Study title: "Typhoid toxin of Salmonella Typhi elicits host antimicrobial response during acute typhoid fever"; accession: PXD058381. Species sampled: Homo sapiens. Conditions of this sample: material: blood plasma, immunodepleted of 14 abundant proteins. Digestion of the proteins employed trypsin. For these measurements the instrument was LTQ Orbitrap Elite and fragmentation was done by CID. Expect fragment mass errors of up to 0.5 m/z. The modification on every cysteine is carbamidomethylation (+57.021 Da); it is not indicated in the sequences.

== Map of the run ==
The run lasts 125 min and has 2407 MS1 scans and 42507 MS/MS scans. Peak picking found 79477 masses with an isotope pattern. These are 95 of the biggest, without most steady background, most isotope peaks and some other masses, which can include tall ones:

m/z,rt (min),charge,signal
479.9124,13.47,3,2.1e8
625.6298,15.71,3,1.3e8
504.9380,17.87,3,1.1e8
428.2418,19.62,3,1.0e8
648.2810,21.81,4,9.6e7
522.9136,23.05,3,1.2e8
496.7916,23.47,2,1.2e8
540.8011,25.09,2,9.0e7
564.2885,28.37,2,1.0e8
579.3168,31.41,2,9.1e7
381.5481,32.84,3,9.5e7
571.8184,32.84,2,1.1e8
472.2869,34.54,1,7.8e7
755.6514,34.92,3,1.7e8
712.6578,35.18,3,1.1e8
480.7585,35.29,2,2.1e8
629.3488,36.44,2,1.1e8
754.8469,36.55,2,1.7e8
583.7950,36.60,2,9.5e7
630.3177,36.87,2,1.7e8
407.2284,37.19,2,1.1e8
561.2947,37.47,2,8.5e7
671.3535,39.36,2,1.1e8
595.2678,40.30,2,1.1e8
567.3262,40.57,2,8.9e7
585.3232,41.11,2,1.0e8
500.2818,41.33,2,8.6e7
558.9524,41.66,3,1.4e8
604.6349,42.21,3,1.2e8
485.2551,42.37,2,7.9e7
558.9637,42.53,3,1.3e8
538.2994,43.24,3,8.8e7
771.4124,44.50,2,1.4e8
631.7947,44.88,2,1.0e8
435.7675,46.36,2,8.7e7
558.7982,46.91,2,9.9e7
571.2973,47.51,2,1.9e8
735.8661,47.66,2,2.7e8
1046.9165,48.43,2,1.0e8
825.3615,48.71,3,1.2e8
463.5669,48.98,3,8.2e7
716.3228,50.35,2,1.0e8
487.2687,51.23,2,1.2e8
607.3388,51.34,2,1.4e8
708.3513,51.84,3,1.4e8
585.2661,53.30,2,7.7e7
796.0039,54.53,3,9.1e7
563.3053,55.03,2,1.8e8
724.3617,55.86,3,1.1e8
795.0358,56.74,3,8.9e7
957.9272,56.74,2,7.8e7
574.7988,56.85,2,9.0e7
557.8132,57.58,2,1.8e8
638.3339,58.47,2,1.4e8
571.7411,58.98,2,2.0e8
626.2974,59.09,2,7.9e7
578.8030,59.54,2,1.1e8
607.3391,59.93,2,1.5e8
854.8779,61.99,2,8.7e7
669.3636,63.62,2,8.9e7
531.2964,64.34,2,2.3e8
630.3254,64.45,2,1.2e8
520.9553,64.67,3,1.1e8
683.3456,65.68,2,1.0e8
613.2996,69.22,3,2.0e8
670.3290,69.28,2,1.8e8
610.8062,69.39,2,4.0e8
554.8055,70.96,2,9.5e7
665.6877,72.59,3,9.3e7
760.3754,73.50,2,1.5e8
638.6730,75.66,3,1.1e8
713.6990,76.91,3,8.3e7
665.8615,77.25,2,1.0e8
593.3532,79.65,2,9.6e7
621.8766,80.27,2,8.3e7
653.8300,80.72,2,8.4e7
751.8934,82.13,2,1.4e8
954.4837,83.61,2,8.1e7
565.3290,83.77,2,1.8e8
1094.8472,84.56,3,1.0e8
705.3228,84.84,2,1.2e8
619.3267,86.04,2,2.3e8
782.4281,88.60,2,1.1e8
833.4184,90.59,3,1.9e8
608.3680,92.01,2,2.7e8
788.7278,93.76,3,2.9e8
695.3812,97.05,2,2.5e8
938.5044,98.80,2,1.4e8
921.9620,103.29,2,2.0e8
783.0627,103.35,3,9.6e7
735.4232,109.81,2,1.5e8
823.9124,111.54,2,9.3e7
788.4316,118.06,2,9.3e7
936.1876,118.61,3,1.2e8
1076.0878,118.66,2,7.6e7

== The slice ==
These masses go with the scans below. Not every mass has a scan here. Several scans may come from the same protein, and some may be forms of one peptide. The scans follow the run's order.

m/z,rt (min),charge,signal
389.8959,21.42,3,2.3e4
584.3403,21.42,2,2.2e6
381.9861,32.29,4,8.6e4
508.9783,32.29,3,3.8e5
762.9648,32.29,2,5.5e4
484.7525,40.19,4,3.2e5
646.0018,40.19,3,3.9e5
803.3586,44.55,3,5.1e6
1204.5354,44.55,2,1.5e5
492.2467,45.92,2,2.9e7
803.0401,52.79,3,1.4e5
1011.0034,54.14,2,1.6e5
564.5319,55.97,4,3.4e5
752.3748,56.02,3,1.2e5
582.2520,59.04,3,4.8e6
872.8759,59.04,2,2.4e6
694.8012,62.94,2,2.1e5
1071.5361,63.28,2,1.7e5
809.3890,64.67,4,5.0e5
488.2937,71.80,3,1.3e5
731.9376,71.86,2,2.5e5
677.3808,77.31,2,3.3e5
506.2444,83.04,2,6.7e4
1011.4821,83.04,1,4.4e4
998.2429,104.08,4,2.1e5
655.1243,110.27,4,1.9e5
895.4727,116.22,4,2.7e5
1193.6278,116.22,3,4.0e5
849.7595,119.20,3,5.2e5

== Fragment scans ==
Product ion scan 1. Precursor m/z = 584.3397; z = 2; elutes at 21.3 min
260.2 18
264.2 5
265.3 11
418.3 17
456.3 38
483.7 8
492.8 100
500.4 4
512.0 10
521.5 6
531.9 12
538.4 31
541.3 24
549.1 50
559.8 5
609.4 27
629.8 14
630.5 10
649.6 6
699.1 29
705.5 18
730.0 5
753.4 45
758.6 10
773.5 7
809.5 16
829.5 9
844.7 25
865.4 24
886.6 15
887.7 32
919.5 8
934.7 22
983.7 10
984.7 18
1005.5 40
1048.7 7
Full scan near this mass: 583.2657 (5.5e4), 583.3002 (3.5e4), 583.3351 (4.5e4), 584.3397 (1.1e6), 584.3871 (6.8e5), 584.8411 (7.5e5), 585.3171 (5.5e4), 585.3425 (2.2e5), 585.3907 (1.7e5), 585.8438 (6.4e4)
Fragment assignments: 260.2 y2, 630.5 y6, 758.6 y7, 886.6 y8, 983.7 y9, 538.4 b5, 609.4 b6, 809.5 b8, 531.9 y10-18^2, 264.2 b3-18, 521.5 b5-17
Putative IDs: {"SPPKQAEAVLK": "almost certain, 99%"}
Source protein: Apolipoprotein B-100 (APOB, P04114)

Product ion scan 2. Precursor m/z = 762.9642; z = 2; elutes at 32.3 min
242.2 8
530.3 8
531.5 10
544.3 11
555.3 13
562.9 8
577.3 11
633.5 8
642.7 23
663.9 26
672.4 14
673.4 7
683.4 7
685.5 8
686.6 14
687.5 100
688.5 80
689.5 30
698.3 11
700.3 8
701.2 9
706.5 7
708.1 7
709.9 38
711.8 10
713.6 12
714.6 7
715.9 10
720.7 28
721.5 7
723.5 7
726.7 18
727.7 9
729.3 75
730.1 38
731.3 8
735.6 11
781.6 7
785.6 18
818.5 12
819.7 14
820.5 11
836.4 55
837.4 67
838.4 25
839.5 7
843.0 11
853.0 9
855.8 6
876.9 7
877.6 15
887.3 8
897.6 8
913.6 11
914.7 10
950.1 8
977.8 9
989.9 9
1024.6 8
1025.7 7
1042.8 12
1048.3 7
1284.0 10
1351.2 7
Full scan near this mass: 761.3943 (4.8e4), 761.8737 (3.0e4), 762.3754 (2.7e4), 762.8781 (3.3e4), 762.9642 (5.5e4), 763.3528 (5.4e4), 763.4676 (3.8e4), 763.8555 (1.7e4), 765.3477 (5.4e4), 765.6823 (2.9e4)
Fragment assignments: 544.3 y4, 672.4 y5, 785.6 y6, 913.6 y7, 1042.8 y8, 1284.0 y10, 642.7 y10^2, 706.5 y11^2, 242.2 b2, 1024.6 y8-18, 633.5 y10-18^2, 723.5 b6-17, 673.4 y5 isotope
Putative IDs: {"IQIQEKLQQLKR": "almost certain, 99%"}
Source protein: Apolipoprotein B-100 (APOB, P04114)

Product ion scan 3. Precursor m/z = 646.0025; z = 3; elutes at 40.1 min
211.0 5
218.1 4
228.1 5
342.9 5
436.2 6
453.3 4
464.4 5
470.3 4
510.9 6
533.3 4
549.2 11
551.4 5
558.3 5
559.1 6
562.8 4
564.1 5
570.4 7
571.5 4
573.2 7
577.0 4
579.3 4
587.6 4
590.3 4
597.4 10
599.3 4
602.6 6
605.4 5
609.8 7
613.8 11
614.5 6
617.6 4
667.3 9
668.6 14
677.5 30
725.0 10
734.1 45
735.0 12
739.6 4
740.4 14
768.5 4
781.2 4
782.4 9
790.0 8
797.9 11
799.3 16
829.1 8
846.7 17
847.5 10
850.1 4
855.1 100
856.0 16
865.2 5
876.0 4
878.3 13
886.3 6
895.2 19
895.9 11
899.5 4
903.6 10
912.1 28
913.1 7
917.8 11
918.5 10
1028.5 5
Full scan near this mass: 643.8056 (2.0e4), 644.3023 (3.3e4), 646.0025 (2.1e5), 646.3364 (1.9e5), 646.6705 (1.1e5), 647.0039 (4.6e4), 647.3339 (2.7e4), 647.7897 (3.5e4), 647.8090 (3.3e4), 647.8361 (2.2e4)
Fragment assignments: 677.5 y11^2, 734.1 y12^2, 797.9 y13^2, 855.1 y14^2, 912.1 y15^2, 228.1 b2, 470.3 b4, 597.4 b15^3, 725.0 y12-18^2, 667.3 b6-17
Putative IDs: {"INNQLTLDSNTKYFHK": "highly likely, 90%"}
Source protein: Apolipoprotein B-100 (APOB, P04114)

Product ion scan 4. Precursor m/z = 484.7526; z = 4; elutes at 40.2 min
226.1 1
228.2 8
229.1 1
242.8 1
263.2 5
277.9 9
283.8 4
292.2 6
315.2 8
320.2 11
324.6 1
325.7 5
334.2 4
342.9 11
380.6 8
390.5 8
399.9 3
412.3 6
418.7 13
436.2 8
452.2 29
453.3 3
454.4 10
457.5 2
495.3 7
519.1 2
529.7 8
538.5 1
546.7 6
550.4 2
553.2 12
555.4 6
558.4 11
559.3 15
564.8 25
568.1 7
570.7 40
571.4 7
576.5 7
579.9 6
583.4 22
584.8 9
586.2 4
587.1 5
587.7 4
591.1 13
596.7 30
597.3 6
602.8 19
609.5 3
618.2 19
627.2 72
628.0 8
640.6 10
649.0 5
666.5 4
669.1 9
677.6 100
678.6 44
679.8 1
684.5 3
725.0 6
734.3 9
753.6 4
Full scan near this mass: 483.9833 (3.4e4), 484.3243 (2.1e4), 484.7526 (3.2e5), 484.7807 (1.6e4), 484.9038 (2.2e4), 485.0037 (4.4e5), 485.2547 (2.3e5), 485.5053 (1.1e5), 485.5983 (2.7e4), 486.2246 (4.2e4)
The same neutral mass as scan 3, in a different charge state and at about the same time. Shared peaks include that scan's b2, y11^2 and y12^2.
Fragment assignments: 627.2 y10^2, 677.6 y11^2, 734.3 y12^2, 228.2 b2, 583.4 b5, 684.5 b6, 753.6 b13^2, 452.2 b4-18 or y11^3, 570.7 y9^2 or y14^3
Putative IDs: {"INNQLTLDSNTKYFHK": "almost certain, 98%"}
Source protein: Apolipoprotein B-100 (APOB, P04114)

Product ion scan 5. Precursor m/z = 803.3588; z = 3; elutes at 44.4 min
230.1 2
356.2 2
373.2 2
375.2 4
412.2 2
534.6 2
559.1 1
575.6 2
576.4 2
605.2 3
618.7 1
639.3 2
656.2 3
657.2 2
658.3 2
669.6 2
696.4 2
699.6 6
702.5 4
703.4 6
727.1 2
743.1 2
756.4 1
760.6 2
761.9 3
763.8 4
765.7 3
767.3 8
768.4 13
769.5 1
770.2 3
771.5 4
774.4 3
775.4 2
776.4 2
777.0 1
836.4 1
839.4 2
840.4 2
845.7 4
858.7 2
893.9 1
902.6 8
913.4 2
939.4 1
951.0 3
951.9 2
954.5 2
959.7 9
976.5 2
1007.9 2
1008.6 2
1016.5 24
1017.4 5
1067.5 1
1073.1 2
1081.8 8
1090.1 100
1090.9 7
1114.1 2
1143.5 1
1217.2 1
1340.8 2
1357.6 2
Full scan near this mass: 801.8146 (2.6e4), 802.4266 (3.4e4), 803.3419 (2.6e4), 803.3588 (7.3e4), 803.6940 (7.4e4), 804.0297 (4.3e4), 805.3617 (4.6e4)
Fragment assignments: 768.4 y6, 954.5 y8, 699.6 y12^2, 845.7 y14^2, 1016.5 y17^2, 1090.1 y18^2, 373.2 y3-17, 902.6 y15^2 or b15^2, 959.7 y16^2 or b16^2, 769.5 y6 isotope
Putative IDs: {"TQFNNNEYSQDLDAYNTKDK": "almost certain, 99%"}
Source protein: Apolipoprotein B-100 (APOB, P04114)

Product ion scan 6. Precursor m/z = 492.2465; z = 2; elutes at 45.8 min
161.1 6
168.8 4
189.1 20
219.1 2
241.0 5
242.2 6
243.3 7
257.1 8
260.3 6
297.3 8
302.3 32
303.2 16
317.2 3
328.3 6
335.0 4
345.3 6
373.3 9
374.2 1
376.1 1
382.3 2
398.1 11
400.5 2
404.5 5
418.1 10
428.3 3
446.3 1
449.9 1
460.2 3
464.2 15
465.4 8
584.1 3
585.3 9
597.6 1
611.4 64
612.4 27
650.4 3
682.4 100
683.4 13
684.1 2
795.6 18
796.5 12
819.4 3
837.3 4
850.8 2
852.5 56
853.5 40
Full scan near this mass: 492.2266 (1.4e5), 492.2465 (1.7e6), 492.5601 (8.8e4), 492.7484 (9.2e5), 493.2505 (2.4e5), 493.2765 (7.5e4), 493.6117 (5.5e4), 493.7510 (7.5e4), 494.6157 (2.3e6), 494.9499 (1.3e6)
Fragment assignments: 464.2 y4, 611.4 y5, 682.4 y6, 795.6 y7, 398.1 y7^2, 852.5 y8, 189.1 b2, 302.3 b3, 373.3 b4, 837.3 b8, 317.2 y3-18, 446.3 y4-18, 297.3 y5-18^2, 819.4 b8-18, 161.1 a2, 345.3 a4, 374.2 b4 isotope, 612.4 y5 isotope, 683.4 y6 isotope
Putative IDs: {"MGLAFESTK": "almost certain, 99%"}
Source protein: Apolipoprotein B-100 (APOB, P04114)

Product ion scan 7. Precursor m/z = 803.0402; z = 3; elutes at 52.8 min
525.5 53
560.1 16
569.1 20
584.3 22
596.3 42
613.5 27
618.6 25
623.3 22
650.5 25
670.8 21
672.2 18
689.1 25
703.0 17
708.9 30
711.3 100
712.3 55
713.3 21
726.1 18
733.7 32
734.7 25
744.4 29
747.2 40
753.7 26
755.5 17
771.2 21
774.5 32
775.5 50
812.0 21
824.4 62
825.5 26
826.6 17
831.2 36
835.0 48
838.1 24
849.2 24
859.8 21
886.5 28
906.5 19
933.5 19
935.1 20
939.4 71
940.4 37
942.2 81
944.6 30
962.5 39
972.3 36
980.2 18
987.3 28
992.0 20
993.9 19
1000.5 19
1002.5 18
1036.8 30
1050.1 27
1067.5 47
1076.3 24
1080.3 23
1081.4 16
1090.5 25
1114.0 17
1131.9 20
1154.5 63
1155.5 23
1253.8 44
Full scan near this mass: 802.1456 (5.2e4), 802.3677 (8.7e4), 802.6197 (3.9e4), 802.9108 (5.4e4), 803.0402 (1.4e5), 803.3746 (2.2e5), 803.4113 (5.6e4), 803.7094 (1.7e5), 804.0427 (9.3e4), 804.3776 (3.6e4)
Fragment assignments: 596.3 y5, 711.3 y6, 824.4 y7, 939.4 y8, 1067.5 y9, 1154.5 y10, 838.1 y14^2, 1090.5 b9, 670.8 b11^2, 849.2 b14^2, 906.5 b15^2, 942.2 b16^2, 712.3 y6 isotope, 825.5 y7 isotope, 940.4 y8 isotope, 1155.5 y10 isotope
Putative IDs: {"LKTQFN[+0.9840]NNEYSQDLDAYNTK": "less likely, 35%", "LKTQFNNN[+0.9840]EYSQDLDAYNTK": "less likely, 30%", "LKTQFNN[+0.9840]NEYSQDLDAYNTK": "less likely, 20%", "LKTQ[+0.9840]FNNNEYSQDLDAYNTK": "less likely, 10%"}
Source protein: Apolipoprotein B-100 (APOB, P04114)

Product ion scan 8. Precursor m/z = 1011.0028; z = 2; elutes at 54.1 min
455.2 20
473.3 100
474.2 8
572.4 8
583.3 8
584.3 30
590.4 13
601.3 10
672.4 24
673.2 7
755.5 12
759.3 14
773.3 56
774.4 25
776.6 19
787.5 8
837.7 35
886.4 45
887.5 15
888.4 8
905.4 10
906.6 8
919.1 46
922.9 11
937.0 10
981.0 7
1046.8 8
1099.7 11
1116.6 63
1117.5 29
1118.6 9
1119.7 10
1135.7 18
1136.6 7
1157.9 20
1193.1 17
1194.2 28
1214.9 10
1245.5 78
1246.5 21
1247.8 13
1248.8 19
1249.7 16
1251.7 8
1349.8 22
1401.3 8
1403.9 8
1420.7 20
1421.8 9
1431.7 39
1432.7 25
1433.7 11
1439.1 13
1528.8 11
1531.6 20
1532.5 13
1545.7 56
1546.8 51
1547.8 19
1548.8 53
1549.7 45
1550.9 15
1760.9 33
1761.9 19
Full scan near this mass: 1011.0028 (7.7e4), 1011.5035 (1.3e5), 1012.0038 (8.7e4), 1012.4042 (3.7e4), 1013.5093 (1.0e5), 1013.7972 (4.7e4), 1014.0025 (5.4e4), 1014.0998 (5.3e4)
Fragment assignments: 473.3 y5, 601.3 y6, 672.4 y7, 773.3 y8, 886.4 y9, 1116.6 y11, 1245.5 y12, 1431.7 y13, 1545.7 y14, 837.7 y15^2, 919.1 y16^2, 590.4 b5, 905.4 b7, 1135.7 b9, 1248.8 b10, 1349.8 b11, 1420.7 b12, 1548.8 b13, 1760.9 b15, 455.2 y5-18, 583.3 y6-18, 584.3 y6-17, 572.4 b5-18, 759.3 b6-17, 474.2 y5 isotope, 673.2 y7 isotope, 774.4 y8 isotope, 1136.6 b9 isotope, 1246.5 y12 isotope, 1249.7 b10 isotope, 1421.8 b12 isotope, 1432.7 y13 isotope, 1546.8 y14 isotope, 1549.7 b13 isotope, 1761.9 b15 isotope
Putative IDs: {"IAYKNWETEITAQPDGGK": "almost certain, 99%"}
Source protein: Tetranectin (CLEC3B, P05452)

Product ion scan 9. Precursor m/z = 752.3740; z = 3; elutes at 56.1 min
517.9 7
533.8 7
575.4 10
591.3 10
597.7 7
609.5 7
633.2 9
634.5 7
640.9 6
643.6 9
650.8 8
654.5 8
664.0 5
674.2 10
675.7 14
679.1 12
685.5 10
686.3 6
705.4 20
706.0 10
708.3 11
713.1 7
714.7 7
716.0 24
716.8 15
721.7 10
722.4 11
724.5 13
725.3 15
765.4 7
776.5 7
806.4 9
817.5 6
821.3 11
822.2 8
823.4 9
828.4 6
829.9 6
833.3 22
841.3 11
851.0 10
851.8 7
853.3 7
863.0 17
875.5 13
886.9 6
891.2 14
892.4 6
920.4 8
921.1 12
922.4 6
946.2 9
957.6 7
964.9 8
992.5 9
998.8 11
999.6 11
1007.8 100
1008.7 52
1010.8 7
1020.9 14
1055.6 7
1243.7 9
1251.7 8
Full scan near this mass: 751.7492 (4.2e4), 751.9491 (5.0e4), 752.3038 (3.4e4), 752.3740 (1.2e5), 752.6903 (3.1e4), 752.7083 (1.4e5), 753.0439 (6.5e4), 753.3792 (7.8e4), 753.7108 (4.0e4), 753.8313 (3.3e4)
Fragment assignments: 875.5 y7, 833.3 y13^2, 1007.8 y16^2, 591.3 b5, 891.2 b7, 633.2 b10^2, 863.0 b14^2, 920.4 b15^2, 892.4 b7 isotope
Putative IDs: {"LKSFDYHQFVDETNDKIR": "highly likely, 90%"}
Source protein: Apolipoprotein B-100 (APOB, P04114)

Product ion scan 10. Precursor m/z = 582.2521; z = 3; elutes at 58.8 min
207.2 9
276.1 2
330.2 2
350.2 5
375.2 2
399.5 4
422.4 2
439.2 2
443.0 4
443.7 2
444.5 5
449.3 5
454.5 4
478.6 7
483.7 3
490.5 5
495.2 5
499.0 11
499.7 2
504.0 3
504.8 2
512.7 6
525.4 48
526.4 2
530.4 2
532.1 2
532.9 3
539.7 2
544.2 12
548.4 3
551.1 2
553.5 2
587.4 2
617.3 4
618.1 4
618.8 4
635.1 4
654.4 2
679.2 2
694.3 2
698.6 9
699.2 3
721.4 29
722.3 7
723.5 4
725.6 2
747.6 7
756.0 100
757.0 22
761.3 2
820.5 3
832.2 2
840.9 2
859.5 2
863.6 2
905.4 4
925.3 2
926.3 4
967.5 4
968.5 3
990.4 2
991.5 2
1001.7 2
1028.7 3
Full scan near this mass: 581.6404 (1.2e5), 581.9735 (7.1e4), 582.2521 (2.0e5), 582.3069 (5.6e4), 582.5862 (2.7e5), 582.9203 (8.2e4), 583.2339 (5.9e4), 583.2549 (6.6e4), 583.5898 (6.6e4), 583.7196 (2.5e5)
Fragment assignments: 721.4 y6, 967.5 y8, 548.4 y9^2, 698.6 y11^2, 756.0 y12^2, 350.2 b3, 925.3 b7, 495.2 b4-18, 761.3 b6-17, 207.2 a2, 722.3 y6 isotope
Putative IDs: {"SFDYHQFVDETNDK": "almost certain, 99%"}
Source protein: Apolipoprotein B-100 (APOB, P04114)

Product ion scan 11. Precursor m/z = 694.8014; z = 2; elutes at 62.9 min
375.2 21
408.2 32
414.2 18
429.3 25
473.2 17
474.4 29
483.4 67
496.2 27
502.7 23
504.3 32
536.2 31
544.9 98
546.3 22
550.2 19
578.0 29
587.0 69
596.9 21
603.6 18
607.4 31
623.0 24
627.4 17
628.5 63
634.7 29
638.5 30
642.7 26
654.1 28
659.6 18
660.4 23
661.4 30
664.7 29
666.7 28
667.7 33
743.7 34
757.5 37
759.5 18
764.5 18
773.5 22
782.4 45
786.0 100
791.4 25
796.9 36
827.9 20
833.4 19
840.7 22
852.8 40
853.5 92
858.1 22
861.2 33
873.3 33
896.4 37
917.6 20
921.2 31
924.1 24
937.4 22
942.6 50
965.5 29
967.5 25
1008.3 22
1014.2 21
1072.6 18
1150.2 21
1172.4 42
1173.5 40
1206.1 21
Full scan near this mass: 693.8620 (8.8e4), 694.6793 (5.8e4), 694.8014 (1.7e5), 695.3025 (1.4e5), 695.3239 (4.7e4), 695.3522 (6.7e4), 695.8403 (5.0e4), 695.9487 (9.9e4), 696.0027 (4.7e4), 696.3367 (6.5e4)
Fragment assignments: -
Putative IDs: unidentified

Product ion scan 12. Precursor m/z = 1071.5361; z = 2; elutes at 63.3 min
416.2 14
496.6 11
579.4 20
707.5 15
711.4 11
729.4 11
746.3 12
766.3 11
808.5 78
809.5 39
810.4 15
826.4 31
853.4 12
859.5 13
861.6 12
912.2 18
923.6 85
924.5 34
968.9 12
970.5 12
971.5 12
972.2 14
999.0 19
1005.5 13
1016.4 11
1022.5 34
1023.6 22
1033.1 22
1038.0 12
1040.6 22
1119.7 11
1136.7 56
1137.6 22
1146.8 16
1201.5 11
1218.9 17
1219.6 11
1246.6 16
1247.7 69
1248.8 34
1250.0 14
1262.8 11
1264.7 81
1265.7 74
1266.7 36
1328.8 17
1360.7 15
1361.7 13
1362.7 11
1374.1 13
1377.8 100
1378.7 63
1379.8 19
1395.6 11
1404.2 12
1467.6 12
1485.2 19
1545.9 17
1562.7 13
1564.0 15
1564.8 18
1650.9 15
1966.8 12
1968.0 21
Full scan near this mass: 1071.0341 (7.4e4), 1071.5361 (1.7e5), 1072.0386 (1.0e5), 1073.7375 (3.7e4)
Fragment assignments: 416.2 y3, 579.4 y4, 707.5 y5, 808.5 y6, 923.6 y7, 1022.5 y8, 1136.7 y9, 1264.7 y10, 1377.8 y11, 1650.9 y13, 826.4 y13^2, 861.6 y14^2, 912.2 y15^2, 999.0 y17^2, 1005.5 b10, 1562.7 b15, 1246.6 y10-18, 1247.7 y10-17, 1360.7 y11-17, 746.3 b8-18, 859.5 b9-18, 1119.7 b11 or y9-17, 809.5 y6 isotope, 924.5 y7 isotope, 1023.6 y8 isotope, 1137.6 y9 isotope, 1248.8 y10-17 isotope, 1265.7 y10 isotope, 1361.7 y11-17 isotope, 1378.7 y11 isotope
Putative IDs: {"SGSSTASWIQNVDTKYQIR via the M+1 peak": "almost certain, 99%"}
Source protein: Apolipoprotein B-100 (APOB, P04114)

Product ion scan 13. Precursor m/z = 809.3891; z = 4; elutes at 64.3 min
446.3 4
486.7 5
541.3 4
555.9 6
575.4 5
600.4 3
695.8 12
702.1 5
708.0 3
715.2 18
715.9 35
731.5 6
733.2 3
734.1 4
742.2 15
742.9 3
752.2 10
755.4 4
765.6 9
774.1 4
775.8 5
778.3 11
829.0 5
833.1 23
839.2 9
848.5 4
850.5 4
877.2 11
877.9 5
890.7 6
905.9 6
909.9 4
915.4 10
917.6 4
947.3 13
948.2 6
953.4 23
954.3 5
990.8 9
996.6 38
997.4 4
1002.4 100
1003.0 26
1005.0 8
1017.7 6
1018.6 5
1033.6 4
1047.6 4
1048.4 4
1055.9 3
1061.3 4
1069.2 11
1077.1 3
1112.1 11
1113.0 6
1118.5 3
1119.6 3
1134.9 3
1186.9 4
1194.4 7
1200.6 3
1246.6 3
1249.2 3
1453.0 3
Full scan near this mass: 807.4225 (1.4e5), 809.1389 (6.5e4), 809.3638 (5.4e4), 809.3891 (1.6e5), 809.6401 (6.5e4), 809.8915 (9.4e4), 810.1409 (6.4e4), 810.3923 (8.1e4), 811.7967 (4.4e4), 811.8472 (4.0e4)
Fragment assignments: 446.3 y4, 575.4 y5, 731.5 y7, 715.9 y13^2, 833.1 y15^2, 890.7 y16^2, 947.3 y17^2, 1005.0 y18^2, 1112.1 y20^2, 839.2 y22^3, 877.2 y23^3, 915.4 y24^3, 953.4 y25^3, 1002.4 y26^3, 848.5 b7
Putative IDs: {"TQFNNNEYSQDLDAYNTKDKIGVELTGR via the M+1 peak": "highly likely, 85%"}
Source protein: Apolipoprotein B-100 (APOB, P04114)

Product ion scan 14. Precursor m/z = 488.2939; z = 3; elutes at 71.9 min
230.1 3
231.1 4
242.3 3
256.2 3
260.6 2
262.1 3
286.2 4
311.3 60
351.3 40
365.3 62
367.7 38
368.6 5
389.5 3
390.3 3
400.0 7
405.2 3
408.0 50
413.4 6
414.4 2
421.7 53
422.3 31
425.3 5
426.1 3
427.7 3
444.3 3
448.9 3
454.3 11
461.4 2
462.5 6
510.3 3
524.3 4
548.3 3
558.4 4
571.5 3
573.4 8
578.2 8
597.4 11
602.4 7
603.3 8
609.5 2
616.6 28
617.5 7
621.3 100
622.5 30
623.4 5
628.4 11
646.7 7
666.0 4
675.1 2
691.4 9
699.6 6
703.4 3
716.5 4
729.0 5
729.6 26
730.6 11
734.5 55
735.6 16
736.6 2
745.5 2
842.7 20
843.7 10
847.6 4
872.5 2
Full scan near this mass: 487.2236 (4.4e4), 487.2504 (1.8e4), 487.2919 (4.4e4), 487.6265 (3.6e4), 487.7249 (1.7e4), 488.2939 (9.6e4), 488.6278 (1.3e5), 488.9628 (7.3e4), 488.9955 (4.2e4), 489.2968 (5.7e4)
Fragment assignments: 425.3 y3, 621.3 y5, 311.3 y5^2, 734.5 y6, 367.7 y6^2, 847.6 y7, 389.5 b3, 616.6 b5, 729.6 b6, 365.3 b6^2, 842.7 b7, 421.7 b7^2, 617.5 b5 isotope, 622.5 y5 isotope, 730.6 b6 isotope, 735.6 y6 isotope, 843.7 b7 isotope
Putative IDs: {"FLKNIILPVYDK": "almost certain, 99%"}
Source protein: Apolipoprotein B-100 (APOB, P04114)

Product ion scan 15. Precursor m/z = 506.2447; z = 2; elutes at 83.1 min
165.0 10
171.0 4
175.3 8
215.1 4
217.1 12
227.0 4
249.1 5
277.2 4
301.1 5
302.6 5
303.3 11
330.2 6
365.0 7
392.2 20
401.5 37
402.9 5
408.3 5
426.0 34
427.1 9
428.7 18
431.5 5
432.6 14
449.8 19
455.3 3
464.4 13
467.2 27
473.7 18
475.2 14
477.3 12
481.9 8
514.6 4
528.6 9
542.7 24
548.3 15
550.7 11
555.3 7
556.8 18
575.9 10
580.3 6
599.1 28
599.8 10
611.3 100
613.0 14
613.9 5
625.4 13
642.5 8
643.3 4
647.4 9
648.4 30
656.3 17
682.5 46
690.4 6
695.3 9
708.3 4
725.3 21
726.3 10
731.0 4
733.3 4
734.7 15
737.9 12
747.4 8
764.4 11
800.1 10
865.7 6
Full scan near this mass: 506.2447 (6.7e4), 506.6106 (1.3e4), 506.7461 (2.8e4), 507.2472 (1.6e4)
Compared with scan 6, the neutral mass is about 28.00 Da heavier. Shared peaks include scan 6's y4, y5 and y6. Shifted by that mass: that scan's b2 to 217.1, b3 to 330.2, b4 to 401.5.
Fragment assignments: 464.4 y4, 611.3 y5, 682.5 y6, 217.1 b2, 330.2 b3, 401.5 b4, 548.3 b5, 764.4 b7
Putative IDs: {"[+27.9949]-MGLAFESTK": "highly likely, 90%"}
Source protein: Apolipoprotein B-100 (APOB, P04114)

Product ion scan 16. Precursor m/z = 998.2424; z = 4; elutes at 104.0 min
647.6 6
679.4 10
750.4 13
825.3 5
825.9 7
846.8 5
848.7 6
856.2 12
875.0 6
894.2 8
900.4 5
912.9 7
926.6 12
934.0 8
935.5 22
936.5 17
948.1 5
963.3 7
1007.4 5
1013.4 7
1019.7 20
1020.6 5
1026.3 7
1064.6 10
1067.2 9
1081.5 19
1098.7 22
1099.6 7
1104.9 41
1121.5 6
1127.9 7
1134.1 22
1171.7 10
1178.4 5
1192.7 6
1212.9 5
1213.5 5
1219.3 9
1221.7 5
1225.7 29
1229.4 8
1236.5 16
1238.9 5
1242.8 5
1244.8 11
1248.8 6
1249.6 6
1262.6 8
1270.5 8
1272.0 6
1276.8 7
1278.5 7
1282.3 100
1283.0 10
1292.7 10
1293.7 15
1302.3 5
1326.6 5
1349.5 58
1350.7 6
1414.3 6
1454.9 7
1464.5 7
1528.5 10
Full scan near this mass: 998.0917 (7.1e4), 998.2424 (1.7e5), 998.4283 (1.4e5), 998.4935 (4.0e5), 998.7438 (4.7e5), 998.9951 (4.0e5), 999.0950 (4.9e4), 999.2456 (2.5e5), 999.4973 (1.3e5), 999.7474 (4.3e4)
Fragment assignments: 679.4 y6, 750.4 y7, 935.5 y9, 1064.6 y10, 1192.7 y11, 1293.7 y12, 1171.7 b21^2, 1292.7 b23^2, 1349.5 b24^2, 1528.5 b27^2, 1104.9 b30^3, 1282.3 b35^3, 1098.7 b20-18^2 or b30-18^3, 1225.7 b33^3 or a12, 1236.5 b12-17 or b22^2
Putative IDs: {"AASGTTGTYQEWKDKAQNLYQELLTQEGQASFQGLK": "highly likely, 90%"}
Source protein: Apolipoprotein B-100 (APOB, P04114)

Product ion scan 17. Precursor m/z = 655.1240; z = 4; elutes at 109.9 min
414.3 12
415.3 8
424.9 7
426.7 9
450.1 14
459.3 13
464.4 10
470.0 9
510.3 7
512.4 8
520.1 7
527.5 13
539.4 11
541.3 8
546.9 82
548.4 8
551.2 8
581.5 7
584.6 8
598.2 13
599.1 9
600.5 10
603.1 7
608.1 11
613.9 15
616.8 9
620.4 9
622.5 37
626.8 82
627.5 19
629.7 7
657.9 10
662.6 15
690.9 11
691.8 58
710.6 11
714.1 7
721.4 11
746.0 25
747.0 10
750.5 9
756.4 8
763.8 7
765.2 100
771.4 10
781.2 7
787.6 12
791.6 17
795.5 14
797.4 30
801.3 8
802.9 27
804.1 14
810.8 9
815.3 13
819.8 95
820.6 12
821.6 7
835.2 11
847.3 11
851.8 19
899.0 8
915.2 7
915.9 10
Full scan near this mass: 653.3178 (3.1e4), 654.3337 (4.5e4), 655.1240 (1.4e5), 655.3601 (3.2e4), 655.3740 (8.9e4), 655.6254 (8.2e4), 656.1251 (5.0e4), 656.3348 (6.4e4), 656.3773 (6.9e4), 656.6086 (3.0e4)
Fragment assignments: 414.3 y4, 527.5 y5, 787.6 y7, 721.4 y13^2, 771.4 y14^2, 819.8 y15^2, 546.9 y15^3, 691.8 y19^3, 765.2 y21^3, 510.3 y5-17, 622.5 y6-18
Putative IDs: {"NPNGYSFSIPVKVLADKFIIPGLK": "almost certain, 99%"}
Source protein: Apolipoprotein B-100 (APOB, P04114)

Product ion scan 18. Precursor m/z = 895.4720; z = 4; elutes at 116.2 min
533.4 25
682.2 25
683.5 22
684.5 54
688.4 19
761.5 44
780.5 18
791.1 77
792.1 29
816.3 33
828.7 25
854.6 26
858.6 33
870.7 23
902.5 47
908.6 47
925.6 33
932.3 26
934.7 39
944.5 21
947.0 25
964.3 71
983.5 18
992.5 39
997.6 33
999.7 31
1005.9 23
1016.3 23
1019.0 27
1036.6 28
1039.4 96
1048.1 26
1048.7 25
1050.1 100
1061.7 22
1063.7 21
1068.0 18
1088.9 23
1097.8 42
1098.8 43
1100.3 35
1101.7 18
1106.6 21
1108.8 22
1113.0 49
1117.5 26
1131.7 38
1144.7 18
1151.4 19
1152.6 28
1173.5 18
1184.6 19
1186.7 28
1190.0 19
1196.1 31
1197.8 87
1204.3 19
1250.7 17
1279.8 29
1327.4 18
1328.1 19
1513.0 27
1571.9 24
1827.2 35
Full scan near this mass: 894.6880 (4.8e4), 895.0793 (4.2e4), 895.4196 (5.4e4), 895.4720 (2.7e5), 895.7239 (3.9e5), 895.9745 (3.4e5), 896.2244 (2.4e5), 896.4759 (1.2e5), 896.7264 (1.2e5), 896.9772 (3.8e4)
Fragment assignments: 533.4 y5, 761.5 y7, 947.0 y17^2, 997.6 y18^2, 1048.1 y19^2, 1097.8 y20^2, 1197.8 y22^2, 1328.1 y24^2, 1117.5 y30^3, 1151.4 y31^3, 684.5 b6, 925.6 b8, 1088.9 y20-18^2, 780.5 b7-17, 908.6 b8-17
Putative IDs: {"QTVNLQLQPYSLVTTLNSDLKYNALDLTNNGK": "highly likely, 90%"}
Source protein: Apolipoprotein B-100 (APOB, P04114)

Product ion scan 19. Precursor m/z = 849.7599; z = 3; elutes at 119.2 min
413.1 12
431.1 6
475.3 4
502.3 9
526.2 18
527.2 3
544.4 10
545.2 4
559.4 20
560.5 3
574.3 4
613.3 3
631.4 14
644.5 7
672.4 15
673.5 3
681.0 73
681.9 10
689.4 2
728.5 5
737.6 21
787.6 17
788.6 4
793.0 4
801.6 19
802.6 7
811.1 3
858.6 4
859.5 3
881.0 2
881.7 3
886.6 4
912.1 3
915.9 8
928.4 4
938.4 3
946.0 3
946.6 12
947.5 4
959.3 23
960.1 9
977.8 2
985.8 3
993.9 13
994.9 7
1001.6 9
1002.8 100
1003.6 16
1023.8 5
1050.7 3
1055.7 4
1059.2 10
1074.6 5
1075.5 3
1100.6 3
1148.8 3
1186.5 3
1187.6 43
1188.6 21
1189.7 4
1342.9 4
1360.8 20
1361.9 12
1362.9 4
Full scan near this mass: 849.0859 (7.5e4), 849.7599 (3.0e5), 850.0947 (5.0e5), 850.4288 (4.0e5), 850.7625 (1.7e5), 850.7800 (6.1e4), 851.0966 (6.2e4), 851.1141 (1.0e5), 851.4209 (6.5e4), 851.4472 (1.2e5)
Fragment assignments: 502.3 y4, 559.4 y5, 672.4 y6, 787.6 y7, 886.6 y8, 1001.6 y9, 1148.8 y10, 1360.8 y12, 681.0 y12^2, 737.6 y13^2, 801.6 y14^2, 915.9 y16^2, 959.3 y17^2, 1002.8 y18^2, 1059.2 y19^2, 431.1 b4, 544.4 b5, 631.4 b6, 946.6 b9, 1074.6 b10, 1187.6 b11, 881.0 b16^2, 728.5 y13-18^2, 526.2 b5-18, 613.3 b6-18, 928.4 b9-18, 545.2 b5 isotope, 560.5 y5 isotope, 673.5 y6 isotope, 788.6 y7 isotope, 947.5 b9 isotope, 1075.5 b10 isotope, 1188.6 b11 isotope, 1361.9 y12 isotope
Putative IDs: {"[-17.0265]-QSMTLSSEVQIPDFDVDLGTILR": "almost certain, 99%"}
Source protein: Apolipoprotein B-100 (APOB, P04114)

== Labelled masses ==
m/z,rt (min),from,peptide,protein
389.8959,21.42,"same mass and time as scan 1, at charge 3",SPPKQAEAVLK,APOB
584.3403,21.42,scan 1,SPPKQAEAVLK,APOB
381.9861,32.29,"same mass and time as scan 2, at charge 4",IQIQEKLQQLKR,APOB
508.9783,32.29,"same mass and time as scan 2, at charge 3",IQIQEKLQQLKR,APOB
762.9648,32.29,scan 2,IQIQEKLQQLKR,APOB
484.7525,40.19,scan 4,INNQLTLDSNTKYFHK,APOB
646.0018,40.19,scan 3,INNQLTLDSNTKYFHK,APOB
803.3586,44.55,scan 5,TQFNNNEYSQDLDAYNTKDK,APOB
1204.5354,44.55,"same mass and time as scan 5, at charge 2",TQFNNNEYSQDLDAYNTKDK,APOB
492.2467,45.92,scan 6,MGLAFESTK,APOB
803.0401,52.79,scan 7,LKTQFN[+0.9840]NNEYSQDLDAYNTK (site uncertain),APOB
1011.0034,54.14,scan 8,IAYKNWETEITAQPDGGK,CLEC3B
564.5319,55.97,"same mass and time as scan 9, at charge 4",LKSFDYHQFVDETNDKIR,APOB
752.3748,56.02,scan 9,LKSFDYHQFVDETNDKIR,APOB
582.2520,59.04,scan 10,SFDYHQFVDETNDK,APOB
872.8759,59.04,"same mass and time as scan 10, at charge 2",SFDYHQFVDETNDK,APOB
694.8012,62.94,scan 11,unknown,-
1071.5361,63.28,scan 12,SGSSTASWIQNVDTKYQIR via the M+1 peak,APOB
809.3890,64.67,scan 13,TQFNNNEYSQDLDAYNTKDKIGVELTGR via the M+1 peak,APOB
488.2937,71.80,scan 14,FLKNIILPVYDK,APOB
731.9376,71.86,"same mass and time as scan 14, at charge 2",FLKNIILPVYDK,APOB
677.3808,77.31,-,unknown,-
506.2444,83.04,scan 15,[+27.9949]-MGLAFESTK,APOB
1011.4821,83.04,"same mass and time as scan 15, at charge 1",[+27.9949]-MGLAFESTK,APOB
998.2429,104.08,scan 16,AASGTTGTYQEWKDKAQNLYQELLTQEGQASFQGLK,APOB
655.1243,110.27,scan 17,NPNGYSFSIPVKVLADKFIIPGLK,APOB
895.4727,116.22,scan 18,QTVNLQLQPYSLVTTLNSDLKYNALDLTNNGK,APOB
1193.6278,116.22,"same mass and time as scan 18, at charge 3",QTVNLQLQPYSLVTTLNSDLKYNALDLTNNGK,APOB
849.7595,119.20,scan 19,[-17.0265]-QSMTLSSEVQIPDFDVDLGTILR,APOB

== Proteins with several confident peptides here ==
- Scans 1, 2, 3, 4, 5, 6, 7, 9, 10, 12, 13, 14, 15, 16, 17, 18 and 19: 15 peptides of Apolipoprotein B-100 (APOB, P04114). These scans cover residues 306-314, 317-327, 1056-1078, 1782-1813, 1983-2012, 2241-2271, 2427-2444, 2877-2892, 3671-3682, 3713-3736 and 4133-4168 of its 4563 residues.